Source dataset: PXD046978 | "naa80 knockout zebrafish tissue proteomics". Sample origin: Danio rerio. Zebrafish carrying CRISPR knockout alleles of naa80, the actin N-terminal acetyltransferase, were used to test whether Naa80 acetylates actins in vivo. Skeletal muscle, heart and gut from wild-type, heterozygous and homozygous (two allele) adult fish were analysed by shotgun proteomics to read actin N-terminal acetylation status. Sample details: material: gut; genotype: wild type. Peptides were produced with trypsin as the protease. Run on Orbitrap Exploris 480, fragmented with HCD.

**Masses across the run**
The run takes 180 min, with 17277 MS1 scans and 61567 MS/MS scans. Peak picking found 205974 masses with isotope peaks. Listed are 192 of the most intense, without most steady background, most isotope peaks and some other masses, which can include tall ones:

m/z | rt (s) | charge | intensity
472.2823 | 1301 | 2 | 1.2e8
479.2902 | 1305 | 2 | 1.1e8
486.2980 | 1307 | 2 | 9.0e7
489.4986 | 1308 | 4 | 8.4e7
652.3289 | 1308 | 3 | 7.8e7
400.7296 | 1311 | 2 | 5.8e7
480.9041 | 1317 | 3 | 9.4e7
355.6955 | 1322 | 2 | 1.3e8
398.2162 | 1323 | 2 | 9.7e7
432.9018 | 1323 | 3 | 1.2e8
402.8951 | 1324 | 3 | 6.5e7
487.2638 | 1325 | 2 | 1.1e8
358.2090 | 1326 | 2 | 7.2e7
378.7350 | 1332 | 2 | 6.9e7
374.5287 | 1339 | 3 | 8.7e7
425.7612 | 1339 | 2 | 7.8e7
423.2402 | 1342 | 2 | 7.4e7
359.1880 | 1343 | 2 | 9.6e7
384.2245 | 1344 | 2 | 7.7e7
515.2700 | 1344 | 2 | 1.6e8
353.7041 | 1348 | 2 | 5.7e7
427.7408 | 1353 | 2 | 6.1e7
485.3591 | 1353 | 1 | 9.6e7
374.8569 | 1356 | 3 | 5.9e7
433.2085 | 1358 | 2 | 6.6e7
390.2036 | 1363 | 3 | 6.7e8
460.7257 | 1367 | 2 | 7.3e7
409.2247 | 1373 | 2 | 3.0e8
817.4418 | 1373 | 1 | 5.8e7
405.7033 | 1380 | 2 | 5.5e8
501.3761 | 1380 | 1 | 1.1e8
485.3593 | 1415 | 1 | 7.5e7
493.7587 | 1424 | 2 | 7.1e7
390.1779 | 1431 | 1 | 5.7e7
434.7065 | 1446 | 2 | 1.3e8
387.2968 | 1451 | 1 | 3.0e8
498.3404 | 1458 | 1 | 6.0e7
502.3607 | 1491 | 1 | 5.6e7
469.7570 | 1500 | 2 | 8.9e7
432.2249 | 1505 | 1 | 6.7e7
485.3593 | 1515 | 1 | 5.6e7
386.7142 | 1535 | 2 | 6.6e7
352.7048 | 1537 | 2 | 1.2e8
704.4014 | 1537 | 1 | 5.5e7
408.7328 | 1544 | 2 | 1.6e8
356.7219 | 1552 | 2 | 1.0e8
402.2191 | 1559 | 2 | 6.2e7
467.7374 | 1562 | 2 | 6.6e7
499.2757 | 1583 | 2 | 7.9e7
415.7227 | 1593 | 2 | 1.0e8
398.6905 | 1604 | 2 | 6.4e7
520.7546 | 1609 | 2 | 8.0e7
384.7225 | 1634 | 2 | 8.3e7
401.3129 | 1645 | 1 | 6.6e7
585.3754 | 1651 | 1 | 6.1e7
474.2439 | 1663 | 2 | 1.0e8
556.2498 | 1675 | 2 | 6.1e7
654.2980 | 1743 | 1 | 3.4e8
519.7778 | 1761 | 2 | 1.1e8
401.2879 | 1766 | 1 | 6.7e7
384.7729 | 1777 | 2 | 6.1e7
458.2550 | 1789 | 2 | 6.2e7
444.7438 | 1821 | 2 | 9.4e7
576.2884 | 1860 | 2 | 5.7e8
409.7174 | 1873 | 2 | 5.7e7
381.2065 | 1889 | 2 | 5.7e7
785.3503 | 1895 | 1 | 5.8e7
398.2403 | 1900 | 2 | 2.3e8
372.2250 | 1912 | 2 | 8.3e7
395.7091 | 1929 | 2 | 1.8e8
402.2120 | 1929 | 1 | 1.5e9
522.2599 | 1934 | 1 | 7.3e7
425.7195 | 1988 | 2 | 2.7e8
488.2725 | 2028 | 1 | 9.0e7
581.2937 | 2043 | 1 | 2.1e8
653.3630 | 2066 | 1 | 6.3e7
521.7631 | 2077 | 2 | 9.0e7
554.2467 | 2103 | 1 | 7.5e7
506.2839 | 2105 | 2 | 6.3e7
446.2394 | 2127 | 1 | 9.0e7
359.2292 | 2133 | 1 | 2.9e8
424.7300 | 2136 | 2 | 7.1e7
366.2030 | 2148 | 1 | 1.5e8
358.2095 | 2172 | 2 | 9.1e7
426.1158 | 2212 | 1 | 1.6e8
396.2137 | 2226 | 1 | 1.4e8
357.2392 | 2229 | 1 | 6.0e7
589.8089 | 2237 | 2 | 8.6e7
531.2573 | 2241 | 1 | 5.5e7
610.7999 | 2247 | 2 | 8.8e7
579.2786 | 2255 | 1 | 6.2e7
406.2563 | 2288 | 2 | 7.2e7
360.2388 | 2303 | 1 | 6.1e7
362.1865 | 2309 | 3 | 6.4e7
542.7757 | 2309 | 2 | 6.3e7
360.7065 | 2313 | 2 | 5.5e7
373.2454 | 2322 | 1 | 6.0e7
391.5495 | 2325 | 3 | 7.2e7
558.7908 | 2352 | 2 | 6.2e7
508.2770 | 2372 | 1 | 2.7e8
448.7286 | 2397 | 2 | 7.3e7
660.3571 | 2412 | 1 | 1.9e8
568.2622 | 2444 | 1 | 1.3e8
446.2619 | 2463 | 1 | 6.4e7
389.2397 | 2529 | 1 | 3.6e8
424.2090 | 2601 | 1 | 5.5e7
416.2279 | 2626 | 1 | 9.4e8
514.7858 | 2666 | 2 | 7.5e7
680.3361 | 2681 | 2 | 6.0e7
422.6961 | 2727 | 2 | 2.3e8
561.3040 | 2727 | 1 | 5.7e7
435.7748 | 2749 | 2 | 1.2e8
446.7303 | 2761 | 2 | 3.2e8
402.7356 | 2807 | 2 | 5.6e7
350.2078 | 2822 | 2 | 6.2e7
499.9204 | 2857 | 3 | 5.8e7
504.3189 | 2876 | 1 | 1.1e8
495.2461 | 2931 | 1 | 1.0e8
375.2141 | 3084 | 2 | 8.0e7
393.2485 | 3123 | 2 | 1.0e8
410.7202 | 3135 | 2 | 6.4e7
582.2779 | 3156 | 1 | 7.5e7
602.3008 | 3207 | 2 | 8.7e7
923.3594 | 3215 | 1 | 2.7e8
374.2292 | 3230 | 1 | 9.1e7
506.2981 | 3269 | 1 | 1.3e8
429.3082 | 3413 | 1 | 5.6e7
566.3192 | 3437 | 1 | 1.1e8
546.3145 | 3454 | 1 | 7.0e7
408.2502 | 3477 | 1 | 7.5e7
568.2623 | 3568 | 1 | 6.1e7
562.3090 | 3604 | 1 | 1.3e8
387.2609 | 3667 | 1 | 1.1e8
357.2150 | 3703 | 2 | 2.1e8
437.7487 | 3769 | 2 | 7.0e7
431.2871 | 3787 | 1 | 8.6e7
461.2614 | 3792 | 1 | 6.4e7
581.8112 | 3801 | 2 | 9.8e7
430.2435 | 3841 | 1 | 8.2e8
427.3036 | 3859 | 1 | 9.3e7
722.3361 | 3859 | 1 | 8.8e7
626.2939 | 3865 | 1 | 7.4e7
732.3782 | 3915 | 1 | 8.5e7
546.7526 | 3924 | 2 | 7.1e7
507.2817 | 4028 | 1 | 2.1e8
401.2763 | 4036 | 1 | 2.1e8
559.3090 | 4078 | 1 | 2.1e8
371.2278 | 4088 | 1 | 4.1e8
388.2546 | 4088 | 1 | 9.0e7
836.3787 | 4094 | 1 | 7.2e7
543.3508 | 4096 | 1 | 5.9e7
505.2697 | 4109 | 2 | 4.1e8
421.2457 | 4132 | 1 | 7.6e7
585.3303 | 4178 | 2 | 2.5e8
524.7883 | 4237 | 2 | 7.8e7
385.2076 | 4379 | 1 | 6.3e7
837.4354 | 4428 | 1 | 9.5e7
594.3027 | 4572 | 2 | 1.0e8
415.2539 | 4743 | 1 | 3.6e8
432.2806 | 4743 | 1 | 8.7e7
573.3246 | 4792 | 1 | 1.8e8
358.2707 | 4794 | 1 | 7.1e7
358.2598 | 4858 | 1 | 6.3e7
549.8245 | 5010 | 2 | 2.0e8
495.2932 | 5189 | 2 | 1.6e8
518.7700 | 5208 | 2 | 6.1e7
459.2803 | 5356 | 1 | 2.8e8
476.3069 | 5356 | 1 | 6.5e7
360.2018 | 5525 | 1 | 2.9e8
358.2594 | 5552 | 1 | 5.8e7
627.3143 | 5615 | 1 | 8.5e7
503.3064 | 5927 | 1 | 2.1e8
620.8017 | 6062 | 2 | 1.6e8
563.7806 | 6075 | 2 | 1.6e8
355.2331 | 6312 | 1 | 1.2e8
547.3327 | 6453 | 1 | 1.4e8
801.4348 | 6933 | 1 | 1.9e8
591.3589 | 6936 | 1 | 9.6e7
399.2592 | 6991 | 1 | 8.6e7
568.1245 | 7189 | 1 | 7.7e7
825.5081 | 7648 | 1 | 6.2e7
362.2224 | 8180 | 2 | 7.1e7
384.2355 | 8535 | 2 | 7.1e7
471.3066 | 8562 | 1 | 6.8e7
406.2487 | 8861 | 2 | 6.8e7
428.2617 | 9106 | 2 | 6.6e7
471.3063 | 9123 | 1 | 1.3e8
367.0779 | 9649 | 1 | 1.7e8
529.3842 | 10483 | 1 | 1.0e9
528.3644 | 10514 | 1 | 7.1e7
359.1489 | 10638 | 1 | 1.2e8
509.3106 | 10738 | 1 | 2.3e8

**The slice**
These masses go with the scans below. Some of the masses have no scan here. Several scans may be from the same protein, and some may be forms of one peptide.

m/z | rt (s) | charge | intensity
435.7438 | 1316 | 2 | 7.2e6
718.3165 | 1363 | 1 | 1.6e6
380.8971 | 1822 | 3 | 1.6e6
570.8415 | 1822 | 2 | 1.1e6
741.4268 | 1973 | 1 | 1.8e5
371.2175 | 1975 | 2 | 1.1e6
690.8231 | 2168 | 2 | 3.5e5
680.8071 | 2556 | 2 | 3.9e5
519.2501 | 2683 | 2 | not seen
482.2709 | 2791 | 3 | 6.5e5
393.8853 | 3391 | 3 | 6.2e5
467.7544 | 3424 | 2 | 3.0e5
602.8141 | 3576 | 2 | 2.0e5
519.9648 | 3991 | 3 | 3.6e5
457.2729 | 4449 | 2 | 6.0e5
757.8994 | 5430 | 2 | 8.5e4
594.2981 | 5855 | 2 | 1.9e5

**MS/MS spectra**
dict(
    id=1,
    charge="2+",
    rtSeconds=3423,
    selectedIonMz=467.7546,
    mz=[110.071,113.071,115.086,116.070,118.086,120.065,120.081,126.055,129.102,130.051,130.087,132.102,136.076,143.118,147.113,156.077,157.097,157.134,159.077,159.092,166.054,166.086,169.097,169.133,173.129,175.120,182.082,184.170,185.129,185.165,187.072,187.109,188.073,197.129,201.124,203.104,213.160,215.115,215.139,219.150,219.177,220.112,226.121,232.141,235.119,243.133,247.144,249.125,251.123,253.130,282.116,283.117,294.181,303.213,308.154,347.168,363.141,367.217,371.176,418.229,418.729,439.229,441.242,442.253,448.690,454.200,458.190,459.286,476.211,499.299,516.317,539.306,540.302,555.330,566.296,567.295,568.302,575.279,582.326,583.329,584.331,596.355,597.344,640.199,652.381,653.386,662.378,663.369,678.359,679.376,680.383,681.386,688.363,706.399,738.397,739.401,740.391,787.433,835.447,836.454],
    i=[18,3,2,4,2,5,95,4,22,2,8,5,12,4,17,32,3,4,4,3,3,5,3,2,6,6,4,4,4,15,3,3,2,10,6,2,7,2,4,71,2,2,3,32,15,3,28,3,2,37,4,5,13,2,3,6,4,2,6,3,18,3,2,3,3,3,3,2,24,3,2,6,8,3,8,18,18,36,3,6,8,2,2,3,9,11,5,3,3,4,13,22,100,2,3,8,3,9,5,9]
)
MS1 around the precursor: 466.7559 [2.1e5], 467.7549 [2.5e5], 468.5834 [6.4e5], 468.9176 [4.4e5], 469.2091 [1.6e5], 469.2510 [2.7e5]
Top candidate: FVLVEDGR
Reliability: confident
Protein: Starch-binding domain-containing protein 1 (stbd1, A0A8M1PYN9)
Ion assignments:
imm(F) 120.081
y1 175.120
int. VL-CO 185.165
int. VL 213.160
y2-NH3 215.115
a2 219.150
y2 232.141
b2 247.144
y3 347.168
y4 476.211
y5 575.279
y6 688.363
y7 787.433

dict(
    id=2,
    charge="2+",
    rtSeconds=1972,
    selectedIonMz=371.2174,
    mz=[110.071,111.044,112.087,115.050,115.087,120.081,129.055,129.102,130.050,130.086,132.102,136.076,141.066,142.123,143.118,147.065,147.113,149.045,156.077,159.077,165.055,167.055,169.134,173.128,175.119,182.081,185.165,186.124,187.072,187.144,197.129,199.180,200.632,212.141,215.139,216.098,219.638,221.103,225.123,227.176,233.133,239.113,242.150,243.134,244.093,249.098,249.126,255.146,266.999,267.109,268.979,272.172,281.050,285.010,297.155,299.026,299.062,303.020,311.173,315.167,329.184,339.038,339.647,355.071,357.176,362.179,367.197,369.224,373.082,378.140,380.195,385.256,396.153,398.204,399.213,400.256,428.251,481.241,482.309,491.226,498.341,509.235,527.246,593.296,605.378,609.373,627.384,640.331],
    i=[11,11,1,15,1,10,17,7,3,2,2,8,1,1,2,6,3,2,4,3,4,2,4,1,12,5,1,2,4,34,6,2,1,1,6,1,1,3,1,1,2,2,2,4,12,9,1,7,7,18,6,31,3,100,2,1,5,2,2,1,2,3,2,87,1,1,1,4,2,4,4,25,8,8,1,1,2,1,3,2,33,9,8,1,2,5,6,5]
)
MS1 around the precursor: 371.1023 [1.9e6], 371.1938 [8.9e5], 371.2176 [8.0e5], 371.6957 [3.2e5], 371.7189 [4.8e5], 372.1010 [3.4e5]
Top candidate: GGEIIPR
Reliability: probable
Protein: DNA damage-binding protein 1 isoform X1 (ddb1, A0AC58HT31)
Ion assignments:
imm(R-NH3) 112.087
b2 115.050
y1 175.119
a3 216.098
b3 244.093
y2-NH3 255.146
y2 272.172
a4 329.184
b4 357.176
y3 385.256
y4 498.341
y5-H2O 609.373
y5 627.384

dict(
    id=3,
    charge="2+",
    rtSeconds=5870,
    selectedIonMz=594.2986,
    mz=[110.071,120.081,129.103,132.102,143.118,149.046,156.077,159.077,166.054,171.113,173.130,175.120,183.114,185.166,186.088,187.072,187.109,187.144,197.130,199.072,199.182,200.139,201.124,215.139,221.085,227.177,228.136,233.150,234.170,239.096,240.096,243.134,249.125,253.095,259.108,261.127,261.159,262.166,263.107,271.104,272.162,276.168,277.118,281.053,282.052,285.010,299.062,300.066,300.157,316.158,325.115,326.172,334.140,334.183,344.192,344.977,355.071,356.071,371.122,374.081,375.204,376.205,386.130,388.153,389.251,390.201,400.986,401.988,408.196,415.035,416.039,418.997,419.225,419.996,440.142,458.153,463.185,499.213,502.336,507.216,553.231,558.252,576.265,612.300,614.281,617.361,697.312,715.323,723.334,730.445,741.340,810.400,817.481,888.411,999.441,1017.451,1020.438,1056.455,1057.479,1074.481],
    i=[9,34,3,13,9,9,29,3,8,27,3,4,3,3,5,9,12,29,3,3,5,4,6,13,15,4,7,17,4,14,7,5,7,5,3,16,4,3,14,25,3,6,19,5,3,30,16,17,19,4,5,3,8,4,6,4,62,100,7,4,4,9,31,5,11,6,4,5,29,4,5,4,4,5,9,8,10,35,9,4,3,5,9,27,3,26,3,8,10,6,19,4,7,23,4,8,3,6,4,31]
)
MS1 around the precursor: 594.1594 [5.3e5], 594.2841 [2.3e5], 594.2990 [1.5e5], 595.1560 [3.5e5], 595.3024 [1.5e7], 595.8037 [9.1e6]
Top candidate: [-17.0265]-QSGDSIDIITR
Reliability: probable
Protein: DNA damage-binding protein 1 isoform X1 (ddb1, A0AC58HT31)
Ion assignments:
y1 175.120
b2 199.072
y2 276.168
b4 371.122
y3 389.251
b5-H2O 440.142
b5 458.153
y4 502.336
b6-H2O 553.231
y5 617.361
y6 730.445
y7 817.481

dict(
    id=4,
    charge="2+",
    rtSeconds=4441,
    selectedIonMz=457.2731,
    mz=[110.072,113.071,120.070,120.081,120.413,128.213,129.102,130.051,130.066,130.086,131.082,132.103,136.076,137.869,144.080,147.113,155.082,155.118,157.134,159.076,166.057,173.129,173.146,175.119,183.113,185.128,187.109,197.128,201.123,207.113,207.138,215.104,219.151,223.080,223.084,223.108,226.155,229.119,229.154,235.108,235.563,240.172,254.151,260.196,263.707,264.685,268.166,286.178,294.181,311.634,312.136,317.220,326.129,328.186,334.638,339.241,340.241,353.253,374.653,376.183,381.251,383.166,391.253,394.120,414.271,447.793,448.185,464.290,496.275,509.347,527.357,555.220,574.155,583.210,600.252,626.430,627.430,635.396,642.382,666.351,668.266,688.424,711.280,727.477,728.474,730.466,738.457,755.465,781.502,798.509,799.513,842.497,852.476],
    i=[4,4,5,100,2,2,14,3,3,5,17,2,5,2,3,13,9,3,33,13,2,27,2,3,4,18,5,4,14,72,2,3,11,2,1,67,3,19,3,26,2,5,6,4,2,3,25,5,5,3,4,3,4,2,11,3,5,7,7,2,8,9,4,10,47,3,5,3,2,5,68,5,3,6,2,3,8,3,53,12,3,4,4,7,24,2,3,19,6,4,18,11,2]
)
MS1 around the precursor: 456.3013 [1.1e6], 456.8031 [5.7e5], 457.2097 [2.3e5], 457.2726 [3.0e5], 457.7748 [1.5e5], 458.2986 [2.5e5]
Top candidate: ASIDLPGIK
Reliability: confident
Protein: DNA damage-binding protein 1 isoform X1 (ddb1, A0AC58HT31)
Ion assignments:
y1-H2O 129.102
y1-NH3 130.086
a2 131.082
y1 147.113
b2 159.076
b3-H2O 254.151
y2 260.196
int. LPG 268.166
y3 317.220
int. LPGI 381.251
y4 414.271
y5 527.357
y6 642.382
y7 755.465
y8 842.497

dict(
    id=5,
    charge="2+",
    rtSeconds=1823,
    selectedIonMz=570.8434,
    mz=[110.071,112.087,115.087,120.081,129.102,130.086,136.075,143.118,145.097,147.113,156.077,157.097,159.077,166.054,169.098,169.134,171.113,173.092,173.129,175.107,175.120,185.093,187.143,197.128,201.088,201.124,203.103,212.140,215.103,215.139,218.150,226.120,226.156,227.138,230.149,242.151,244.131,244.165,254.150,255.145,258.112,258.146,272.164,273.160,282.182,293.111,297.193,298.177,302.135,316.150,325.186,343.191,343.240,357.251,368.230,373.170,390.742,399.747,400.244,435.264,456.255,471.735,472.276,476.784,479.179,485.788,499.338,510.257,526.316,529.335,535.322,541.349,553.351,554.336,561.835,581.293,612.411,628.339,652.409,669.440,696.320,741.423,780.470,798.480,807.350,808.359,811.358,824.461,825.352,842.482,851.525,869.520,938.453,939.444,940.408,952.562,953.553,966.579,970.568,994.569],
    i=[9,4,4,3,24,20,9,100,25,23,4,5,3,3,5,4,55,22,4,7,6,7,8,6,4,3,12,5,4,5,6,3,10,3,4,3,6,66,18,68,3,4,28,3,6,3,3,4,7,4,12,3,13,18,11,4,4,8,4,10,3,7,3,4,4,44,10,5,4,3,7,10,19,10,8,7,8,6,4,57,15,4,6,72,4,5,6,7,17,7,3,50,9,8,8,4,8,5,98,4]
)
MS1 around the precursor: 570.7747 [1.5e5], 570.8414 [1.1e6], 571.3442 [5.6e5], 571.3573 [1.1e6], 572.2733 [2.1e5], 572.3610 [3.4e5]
Top candidate: AVTAEGLRPVK
Reliability: confident
Protein: DNA damage-binding protein 1 isoform X1 (ddb1, A0AC58HT31)
Ion assignments:
imm(R-NH3) 112.087
y1-H2O 129.102
y1-NH3 130.086
a2 143.118
int. TA-CO 145.097
y1 147.113
int. PV-CO 169.134
b2 171.113
int. TA 173.092
int. VT-CO 173.129
int. PV 197.128
int. AE 201.088
int. VT 201.124
a3 244.165
b3-H2O 254.150
int. TAE 302.135
b4-H2O 325.186
y7-H2O²⁺ 390.742
y7²⁺ 399.747
y8²⁺ 435.264
int. EGLR 456.255
y9-H2O²⁺ 476.784
y9²⁺ 485.788
y4 499.338
y10-H2O²⁺ 526.316
y10²⁺ 535.322
precursor-H2O²⁺ 561.835
y6-NH3 652.409
y6 669.440
y7-H2O 780.470
y7 798.480
y8 869.520
y9-H2O 952.562
a10 966.579
y9 970.568
b10 994.569

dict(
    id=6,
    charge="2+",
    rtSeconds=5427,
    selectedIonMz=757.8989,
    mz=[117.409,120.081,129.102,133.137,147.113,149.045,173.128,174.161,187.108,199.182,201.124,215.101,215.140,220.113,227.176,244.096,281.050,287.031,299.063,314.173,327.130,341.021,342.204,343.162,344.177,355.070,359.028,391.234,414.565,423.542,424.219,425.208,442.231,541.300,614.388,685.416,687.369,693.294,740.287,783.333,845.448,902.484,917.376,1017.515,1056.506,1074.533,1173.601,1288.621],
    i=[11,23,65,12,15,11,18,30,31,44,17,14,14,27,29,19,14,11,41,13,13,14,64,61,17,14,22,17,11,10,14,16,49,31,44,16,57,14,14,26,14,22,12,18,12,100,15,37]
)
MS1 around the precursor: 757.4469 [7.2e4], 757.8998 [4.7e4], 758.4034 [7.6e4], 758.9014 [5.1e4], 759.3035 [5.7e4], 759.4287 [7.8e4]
Top candidate: LLDVGDGC[+57.0215]APVASLK
Reliability: confident
Protein: Si:dkey-256h2.1 (si:dkey-256h2.1, F1Q727)
Ion assignments:
y1-H2O 129.102
y1 147.113
a2 199.182
b2 227.176
b3 342.204
y6 614.388
y7 685.416
y8 845.448
y9 902.484
y10 1017.515
y11-H2O 1056.506
y11 1074.533
y12 1173.601
y13 1288.621

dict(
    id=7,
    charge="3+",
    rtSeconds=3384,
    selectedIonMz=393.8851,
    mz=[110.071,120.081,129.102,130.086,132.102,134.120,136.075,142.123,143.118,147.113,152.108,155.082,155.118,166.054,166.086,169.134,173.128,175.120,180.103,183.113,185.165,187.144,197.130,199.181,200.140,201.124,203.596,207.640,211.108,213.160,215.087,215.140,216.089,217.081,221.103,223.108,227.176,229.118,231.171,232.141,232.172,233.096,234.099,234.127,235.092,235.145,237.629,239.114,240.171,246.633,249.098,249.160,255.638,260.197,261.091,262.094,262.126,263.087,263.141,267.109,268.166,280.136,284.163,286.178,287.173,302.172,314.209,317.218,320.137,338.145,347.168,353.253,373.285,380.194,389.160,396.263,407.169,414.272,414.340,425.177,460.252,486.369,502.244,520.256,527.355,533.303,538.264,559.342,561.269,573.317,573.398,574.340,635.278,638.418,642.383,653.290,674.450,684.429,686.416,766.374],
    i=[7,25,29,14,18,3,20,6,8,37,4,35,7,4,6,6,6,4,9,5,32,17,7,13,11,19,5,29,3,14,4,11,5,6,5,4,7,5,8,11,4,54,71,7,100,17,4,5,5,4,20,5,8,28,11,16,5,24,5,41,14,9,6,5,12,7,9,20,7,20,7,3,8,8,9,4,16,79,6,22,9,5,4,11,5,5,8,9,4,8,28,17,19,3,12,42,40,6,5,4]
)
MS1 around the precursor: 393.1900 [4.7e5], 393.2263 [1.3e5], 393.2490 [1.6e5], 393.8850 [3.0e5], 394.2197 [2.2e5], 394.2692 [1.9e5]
Relative to scan 4, the neutral mass is about 266.10 Da heavier. The peaks in common include that scan's y1, y2, y3, y4, y5 and y6. Shifted by that mass: scan 4's b2 to 425.177 (b4 here).
Top candidate: EHASIDLPGIK
Reliability: confident
Protein: DNA damage-binding protein 1 isoform X1 (ddb1, A0AC58HT31)
Ion assignments:
imm(H) 110.071
y1-H2O 129.102
y1-NH3 130.086
y1 147.113
y4²⁺ 207.640
a2 239.114
b2-H2O 249.098
y2 260.197
b2 267.109
int. LPG 268.166
y3 317.218
b3-H2O 320.137
b3 338.145
y4-H2O 396.263
b4-H2O 407.169
y4 414.272
b4 425.177
b5-H2O 520.256
y5 527.355
b5 538.264
b6-H2O 635.278
y6 642.383
b6 653.290
b7 766.374

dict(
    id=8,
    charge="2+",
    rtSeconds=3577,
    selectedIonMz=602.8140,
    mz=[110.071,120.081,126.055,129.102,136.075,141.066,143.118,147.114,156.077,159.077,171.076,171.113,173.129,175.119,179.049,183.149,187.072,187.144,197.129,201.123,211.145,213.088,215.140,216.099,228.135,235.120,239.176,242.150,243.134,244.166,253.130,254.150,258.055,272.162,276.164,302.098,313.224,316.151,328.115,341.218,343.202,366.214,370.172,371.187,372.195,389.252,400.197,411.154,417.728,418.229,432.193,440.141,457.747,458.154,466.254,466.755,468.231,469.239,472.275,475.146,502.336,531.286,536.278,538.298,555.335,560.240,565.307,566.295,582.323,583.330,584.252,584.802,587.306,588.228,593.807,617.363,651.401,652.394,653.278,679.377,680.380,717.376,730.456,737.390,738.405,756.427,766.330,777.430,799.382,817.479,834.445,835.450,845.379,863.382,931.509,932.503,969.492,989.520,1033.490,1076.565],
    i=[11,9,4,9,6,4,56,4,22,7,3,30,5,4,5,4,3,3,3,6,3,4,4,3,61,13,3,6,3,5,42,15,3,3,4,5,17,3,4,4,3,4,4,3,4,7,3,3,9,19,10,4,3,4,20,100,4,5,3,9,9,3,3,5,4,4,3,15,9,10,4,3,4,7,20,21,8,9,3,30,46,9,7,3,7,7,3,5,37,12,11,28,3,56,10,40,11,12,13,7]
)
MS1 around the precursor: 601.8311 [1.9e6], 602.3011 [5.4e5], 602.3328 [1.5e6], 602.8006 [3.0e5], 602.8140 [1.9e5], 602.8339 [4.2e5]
Against scan 3, this peptide measures about 17.03 Da heavier. Shared peaks include scan 3's y1, y2, y3, y4, y5, y6 and y7. Moved by the same mass: that scan's b2 to 216.099.
Top candidate: QSGDSIDIITR
Reliability: confident
Protein: DNA damage-binding protein 1 isoform X1 (ddb1, A0AC58HT31)
Ion assignments:
y1 175.119
b2 216.099
y2 276.164
int. DSI 316.151
y3 389.252
y8-H2O²⁺ 457.747
b5-NH3 458.154
y8²⁺ 466.755
y4 502.336
precursor-H2O²⁺ 593.807
y5 617.363
y6 730.456
y7 817.479
y8 932.503
y9 989.520
y10 1076.565

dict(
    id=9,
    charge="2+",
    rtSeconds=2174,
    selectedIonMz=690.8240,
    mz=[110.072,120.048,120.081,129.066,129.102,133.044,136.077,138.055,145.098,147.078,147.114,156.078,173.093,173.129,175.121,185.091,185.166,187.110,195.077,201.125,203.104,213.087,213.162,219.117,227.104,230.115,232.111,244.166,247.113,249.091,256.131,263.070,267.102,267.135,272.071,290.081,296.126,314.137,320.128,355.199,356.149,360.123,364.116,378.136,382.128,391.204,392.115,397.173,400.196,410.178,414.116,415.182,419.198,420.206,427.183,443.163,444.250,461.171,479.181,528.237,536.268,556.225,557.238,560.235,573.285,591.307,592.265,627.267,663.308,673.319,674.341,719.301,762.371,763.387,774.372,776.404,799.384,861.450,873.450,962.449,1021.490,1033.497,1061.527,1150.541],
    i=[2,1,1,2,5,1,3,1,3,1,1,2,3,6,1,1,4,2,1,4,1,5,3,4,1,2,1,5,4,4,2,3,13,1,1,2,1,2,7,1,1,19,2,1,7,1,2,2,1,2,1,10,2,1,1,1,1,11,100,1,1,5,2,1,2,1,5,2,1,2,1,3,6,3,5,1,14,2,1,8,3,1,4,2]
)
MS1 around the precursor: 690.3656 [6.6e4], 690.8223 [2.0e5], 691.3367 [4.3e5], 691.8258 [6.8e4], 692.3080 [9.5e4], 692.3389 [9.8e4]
Top candidate: TAM[+15.9949]VYPEEAEPK
Reliability: confident
Protein: DNA damage-binding protein 1 isoform X1 (ddb1, A0AC58HT31)
Ion assignments:
y1-H2O 129.102
imm(Y) 136.077
a2 145.098
y1 147.114
b2 173.093
y2 244.166
b3-CH4SO 256.131
b3 320.128
y3-H2O 355.199
a4 391.204
y7²⁺ 400.196
b4 419.198
y4 444.250
y5 573.285
y7 799.384
y8 962.449
y9 1061.527

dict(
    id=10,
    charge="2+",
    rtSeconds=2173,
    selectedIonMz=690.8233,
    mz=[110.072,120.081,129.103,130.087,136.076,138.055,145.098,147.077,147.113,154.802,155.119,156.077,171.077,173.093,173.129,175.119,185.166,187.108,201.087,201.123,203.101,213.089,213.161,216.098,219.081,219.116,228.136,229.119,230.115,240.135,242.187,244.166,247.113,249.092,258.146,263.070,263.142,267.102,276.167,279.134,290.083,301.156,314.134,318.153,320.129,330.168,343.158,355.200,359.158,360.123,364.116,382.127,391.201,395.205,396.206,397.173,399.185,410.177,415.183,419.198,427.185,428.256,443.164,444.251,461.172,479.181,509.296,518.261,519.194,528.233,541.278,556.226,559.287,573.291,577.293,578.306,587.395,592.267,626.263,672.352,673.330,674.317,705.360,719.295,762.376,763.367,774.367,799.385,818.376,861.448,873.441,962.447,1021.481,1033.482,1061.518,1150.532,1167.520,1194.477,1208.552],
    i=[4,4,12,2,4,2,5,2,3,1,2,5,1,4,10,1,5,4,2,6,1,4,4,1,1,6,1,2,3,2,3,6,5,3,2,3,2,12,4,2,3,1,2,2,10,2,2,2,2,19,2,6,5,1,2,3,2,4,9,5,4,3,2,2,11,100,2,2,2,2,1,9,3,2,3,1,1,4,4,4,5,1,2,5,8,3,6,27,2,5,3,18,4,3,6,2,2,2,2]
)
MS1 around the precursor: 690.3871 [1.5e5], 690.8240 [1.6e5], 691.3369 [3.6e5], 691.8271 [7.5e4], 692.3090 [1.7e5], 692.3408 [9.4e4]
The same precursor as scan 9 and at about the same time. Shared peaks include scan 9's b4, y1, y2, y4, y5, y7, y8 and y9.
Top candidate: TAM[+15.9949]VYPEEAEPK
Reliability: confident
Protein: DNA damage-binding protein 1 isoform X1 (ddb1, A0AC58HT31)
Ion assignments:
y1-H2O 129.103
y1-NH3 130.087
imm(Y) 136.076
a2 145.098
y1 147.113
b2 173.093
y2 244.166
b3 320.129
y6-NH3²⁺ 343.158
y3-H2O 355.200
a4 391.201
int. M[+15.9949]VY 410.177
b4 419.198
int. PEEA 427.185
y4 444.251
b5-CH4SO 518.261
int. PEEAE 556.226
y5 573.291
y7 799.385
y8 962.447
y9 1061.518
y10 1208.552

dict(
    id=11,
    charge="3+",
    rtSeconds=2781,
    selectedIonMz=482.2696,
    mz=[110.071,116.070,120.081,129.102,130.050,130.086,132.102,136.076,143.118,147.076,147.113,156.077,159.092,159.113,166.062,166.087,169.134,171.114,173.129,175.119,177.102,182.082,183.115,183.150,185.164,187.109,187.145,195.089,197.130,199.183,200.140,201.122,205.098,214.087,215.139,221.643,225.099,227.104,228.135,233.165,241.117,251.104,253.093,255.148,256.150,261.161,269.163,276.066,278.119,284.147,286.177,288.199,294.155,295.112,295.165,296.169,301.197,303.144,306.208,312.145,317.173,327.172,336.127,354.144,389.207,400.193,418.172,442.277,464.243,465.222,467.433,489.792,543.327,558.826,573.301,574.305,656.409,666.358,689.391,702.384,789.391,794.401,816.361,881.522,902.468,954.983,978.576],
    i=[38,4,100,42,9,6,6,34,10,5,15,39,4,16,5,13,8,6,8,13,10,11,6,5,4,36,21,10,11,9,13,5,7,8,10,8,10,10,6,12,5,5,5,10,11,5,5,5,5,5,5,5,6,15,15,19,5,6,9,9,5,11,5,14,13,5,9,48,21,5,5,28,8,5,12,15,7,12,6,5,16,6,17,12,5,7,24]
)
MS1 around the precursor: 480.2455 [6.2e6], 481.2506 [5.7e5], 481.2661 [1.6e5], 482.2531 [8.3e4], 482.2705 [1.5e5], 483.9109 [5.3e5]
Top candidate: ITDHPPQLTPGIR
Reliability: confident
Protein: Phosphoserine phosphatase (psph, Q498V7)
Ion assignments:
imm(H) 110.071
y1 175.119
a2 187.145
b2-H2O 197.130
b2 215.139
y4²⁺ 221.643
y2 288.199
int. TDH 354.144
y4 442.277
y9²⁺ 489.792
y5 543.327
y6 656.409
y12²⁺ 666.358
b7 789.391
y8 881.522
b8 902.468
y9 978.576

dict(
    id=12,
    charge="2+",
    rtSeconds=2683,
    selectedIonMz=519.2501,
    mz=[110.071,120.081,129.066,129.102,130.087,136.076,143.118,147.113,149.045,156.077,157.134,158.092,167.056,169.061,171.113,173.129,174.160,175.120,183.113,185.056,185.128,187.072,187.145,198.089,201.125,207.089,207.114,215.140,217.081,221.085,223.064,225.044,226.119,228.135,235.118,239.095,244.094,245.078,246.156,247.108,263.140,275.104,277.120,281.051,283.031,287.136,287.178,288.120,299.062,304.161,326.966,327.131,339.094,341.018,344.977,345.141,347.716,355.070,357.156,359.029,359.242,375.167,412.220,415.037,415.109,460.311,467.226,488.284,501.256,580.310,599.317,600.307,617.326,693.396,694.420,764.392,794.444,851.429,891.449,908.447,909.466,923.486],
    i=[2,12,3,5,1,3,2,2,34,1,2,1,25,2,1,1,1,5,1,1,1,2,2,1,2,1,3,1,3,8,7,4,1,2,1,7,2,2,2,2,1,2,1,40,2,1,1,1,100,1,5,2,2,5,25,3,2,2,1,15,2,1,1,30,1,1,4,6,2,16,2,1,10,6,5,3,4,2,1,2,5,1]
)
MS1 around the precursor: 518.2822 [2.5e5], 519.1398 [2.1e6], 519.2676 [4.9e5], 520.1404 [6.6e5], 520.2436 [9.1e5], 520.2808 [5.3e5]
Top candidate: EGSFEEIAR
Reliability: probable
Protein: DNA damage-binding protein 1 isoform X1 (ddb1, A0AC58HT31)
Ion assignments:
imm(F) 120.081
y1-NH3 158.092
b2-H2O 169.061
y1 175.120
b2 187.072
y2 246.156
y3 359.242
y4 488.284
y5-H2O 599.317
y5 617.326
y6 764.392
y7 851.429
y8 908.447

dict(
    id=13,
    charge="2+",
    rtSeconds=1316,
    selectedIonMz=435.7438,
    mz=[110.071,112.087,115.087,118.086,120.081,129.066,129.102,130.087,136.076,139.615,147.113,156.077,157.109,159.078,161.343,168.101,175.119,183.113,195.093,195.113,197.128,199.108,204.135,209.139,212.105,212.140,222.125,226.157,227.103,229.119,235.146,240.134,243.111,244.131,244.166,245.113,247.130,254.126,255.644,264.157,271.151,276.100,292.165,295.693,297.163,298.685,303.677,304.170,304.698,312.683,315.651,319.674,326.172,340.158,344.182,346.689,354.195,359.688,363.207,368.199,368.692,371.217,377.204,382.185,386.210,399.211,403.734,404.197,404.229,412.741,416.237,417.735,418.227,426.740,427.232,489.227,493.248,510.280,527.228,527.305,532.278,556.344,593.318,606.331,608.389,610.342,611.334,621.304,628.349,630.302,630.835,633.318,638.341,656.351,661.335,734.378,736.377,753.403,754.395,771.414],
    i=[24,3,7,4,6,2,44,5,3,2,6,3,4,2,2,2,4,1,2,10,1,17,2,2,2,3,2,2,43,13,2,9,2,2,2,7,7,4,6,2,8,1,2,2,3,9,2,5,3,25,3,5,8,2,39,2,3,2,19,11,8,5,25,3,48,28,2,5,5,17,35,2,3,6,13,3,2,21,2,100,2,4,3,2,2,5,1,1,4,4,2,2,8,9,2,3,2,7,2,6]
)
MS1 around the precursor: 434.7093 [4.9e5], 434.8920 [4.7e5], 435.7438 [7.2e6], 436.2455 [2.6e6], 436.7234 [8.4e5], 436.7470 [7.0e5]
Top candidate: RNQKPEV
Reliability: probable
Protein: Large ribosomal subunit protein eL24 (rpl24, Q8JGR4)
Ion assignments:
imm(R-NH3) 112.087
y1 118.086
int. PE-CO 199.108
int. KP 226.157
int. PE 227.103
y2-H2O 229.119
int. NQ 243.111
y2 247.130
b2-NH3 254.126
b4-NH3²⁺ 255.644
b4²⁺ 264.157
b2 271.151
b5-H2O²⁺ 303.677
b5-NH3²⁺ 304.170
b5²⁺ 312.683
y3-H2O 326.172
y3 344.182
b6-H2O²⁺ 368.199
b6-NH3²⁺ 368.692
a3 371.217
b6²⁺ 377.204
b3-NH3 382.185
b3 399.211
precursor-H2O²⁺ 426.740
precursor-NH3²⁺ 427.232
b4-NH3 510.280
b4 527.305
b6-NH3 736.377
b6 753.403

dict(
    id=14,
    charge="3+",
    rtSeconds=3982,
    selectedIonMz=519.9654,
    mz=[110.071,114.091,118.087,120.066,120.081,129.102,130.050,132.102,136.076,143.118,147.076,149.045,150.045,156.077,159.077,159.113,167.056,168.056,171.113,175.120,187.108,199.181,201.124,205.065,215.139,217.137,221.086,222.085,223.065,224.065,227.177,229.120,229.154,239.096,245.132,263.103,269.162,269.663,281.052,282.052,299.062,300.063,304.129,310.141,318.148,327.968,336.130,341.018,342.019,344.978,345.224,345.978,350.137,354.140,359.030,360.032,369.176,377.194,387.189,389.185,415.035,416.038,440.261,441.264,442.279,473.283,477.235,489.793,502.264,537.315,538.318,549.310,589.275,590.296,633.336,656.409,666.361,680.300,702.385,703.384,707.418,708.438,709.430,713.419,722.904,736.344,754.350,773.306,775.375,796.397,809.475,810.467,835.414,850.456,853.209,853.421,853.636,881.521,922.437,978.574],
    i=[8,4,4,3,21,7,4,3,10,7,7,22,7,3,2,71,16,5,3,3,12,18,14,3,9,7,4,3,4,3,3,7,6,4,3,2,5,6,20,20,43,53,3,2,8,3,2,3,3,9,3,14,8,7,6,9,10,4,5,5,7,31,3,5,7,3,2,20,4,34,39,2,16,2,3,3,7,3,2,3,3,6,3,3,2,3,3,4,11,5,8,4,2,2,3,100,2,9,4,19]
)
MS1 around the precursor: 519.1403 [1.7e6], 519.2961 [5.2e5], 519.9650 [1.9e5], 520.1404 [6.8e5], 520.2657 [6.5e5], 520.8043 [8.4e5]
Relative to scan 11, this peptide measures about 113.09 Da heavier. The peaks in common include that scan's y1, y4, y6, y8, y9, y9²⁺ and y12²⁺.
Top candidate: LITDHPPQLTPGIR
Reliability: probable
Protein: Phosphoserine phosphatase (psph, Q498V7)
Ion assignments:
imm(H) 110.071
y1 175.120
a2 199.181
b2 227.177
y3 345.224
y8²⁺ 441.264
y4 442.279
y9²⁺ 489.793
y10-H2O²⁺ 549.310
y6 656.409
y12²⁺ 666.361
y13²⁺ 722.904
y8 881.521
y9 978.574

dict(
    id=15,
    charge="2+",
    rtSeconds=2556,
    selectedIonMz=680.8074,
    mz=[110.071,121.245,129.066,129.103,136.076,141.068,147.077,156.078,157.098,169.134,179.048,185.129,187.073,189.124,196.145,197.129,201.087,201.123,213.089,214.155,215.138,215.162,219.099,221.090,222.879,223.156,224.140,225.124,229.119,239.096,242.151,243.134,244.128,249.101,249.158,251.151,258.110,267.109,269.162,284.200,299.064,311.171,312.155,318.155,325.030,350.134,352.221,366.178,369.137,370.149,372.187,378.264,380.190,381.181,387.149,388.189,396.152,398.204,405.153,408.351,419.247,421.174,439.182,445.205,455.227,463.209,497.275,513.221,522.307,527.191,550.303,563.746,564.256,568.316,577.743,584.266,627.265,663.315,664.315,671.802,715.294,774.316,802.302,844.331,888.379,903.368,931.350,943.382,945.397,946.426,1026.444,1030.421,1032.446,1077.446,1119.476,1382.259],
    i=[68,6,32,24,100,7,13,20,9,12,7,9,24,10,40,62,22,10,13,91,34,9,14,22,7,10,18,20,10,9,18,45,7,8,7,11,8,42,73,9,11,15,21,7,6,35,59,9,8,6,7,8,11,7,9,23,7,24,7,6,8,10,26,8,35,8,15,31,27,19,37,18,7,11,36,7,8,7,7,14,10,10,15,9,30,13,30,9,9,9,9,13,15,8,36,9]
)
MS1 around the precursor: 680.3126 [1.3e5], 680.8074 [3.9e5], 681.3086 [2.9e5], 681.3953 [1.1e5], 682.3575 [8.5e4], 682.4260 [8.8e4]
Top candidate: QISSTEMEHEVA
Reliability: confident
Protein: DNA damage-binding protein 1 isoform X1 (ddb1, A0AC58HT31)
Ion assignments:
imm(H) 110.071
y2 189.124
a2 214.155
b2-H2O 224.140
b2-NH3 225.124
b2 242.151
b3-H2O 311.171
b3-NH3 312.155
int. HEV 366.178
int. EHE 396.152
b4-H2O 398.204
y4 455.227
b9-H2O²⁺ 513.221
int. EMEH 527.191
b10-H2O²⁺ 577.743
y5 584.266
b11-H2O²⁺ 627.265
precursor-H2O²⁺ 671.802
y6 715.294
b8-H2O 888.379
y8 945.397
y9 1032.446
y10 1119.476

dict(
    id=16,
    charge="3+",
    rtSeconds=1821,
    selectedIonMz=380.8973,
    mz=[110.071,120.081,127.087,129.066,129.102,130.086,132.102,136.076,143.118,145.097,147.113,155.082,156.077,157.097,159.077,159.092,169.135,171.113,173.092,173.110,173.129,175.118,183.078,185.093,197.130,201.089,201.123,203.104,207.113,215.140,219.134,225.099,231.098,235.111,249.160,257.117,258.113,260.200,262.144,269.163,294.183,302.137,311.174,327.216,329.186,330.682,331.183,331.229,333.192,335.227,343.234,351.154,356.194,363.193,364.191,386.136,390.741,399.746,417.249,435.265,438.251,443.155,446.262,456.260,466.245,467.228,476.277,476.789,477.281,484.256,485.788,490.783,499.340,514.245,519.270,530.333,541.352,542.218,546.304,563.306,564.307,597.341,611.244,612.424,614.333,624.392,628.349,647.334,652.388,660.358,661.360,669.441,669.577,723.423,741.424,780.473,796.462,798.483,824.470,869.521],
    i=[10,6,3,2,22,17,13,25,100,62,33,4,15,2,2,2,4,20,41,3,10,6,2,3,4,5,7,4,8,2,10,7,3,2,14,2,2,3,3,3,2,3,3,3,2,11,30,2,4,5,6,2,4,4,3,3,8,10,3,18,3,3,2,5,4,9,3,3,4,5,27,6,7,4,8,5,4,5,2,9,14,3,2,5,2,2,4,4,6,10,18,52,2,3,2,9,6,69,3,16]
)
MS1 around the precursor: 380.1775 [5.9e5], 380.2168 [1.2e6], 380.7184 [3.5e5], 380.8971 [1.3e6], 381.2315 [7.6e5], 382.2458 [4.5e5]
Same neutral mass as scan 5, at another charge and at about the same time. Shared peaks include scan 5's y1, y4, y6, y7, y7²⁺, y8, y8²⁺ and y9²⁺.
Top candidate: AVTAEGLRPVK
Reliability: confident
Protein: DNA damage-binding protein 1 isoform X1 (ddb1, A0AC58HT31)
Ion assignments:
y1-H2O 129.102
y1-NH3 130.086
a2 143.118
int. TA-CO 145.097
y1 147.113
int. TA-H2O 155.082
int. PV-CO 169.135
b2 171.113
int. TA 173.092
int. VT-CO 173.129
int. AE-H2O 183.078
int. PV 197.130
int. AE 201.089
int. VT 201.123
int. TAE 302.137
int. GLR 327.216
y6²⁺ 335.227
y3 343.234
y7-H2O²⁺ 390.741
y7²⁺ 399.746
y8²⁺ 435.265
int. EGLR 456.260
y9²⁺ 485.788
y4 499.340
y5 612.424
y6 669.441
y7-H2O 780.473
y7 798.483
y8 869.521

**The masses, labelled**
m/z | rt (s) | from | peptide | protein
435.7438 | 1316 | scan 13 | RNQKPEV | rpl24
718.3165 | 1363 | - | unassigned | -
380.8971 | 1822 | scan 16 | AVTAEGLRPVK | ddb1
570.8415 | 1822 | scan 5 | AVTAEGLRPVK | ddb1
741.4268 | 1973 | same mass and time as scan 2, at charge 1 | GGEIIPR | ddb1
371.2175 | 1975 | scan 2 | GGEIIPR | ddb1
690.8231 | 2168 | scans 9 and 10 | TAM[+15.9949]VYPEEAEPK | ddb1
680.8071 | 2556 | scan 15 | QISSTEMEHEVA | ddb1
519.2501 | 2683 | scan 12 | EGSFEEIAR | ddb1
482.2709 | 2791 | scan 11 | ITDHPPQLTPGIR | psph
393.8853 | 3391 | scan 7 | EHASIDLPGIK | ddb1
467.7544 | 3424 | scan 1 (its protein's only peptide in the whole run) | FVLVEDGR | stbd1 (rests on one peptide)
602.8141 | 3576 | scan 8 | QSGDSIDIITR | ddb1
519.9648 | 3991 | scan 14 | LITDHPPQLTPGIR | psph
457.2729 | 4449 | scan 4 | ASIDLPGIK | ddb1
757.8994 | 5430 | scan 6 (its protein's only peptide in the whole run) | LLDVGDGC[+57.0215]APVASLK | si:dkey-256h2.1 (rests on one peptide)
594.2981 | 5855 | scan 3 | [-17.0265]-QSGDSIDIITR | ddb1

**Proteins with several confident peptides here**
- Scans 2, 3, 4, 5, 7, 8, 9, 10, 12, 15 and 16: 8 peptides of DNA damage-binding protein 1 isoform X1 (ddb1, A0AC58HT31). These scans cover residues 43-53, 93-103, 398-408, 528-539, 583-589, 833-844 and 939-947 of its 1140 residues.
- Scans 11 and 14: 2 peptides of Phosphoserine phosphatase (psph, Q498V7). These scans cover residues 79-92 of its 226 residues.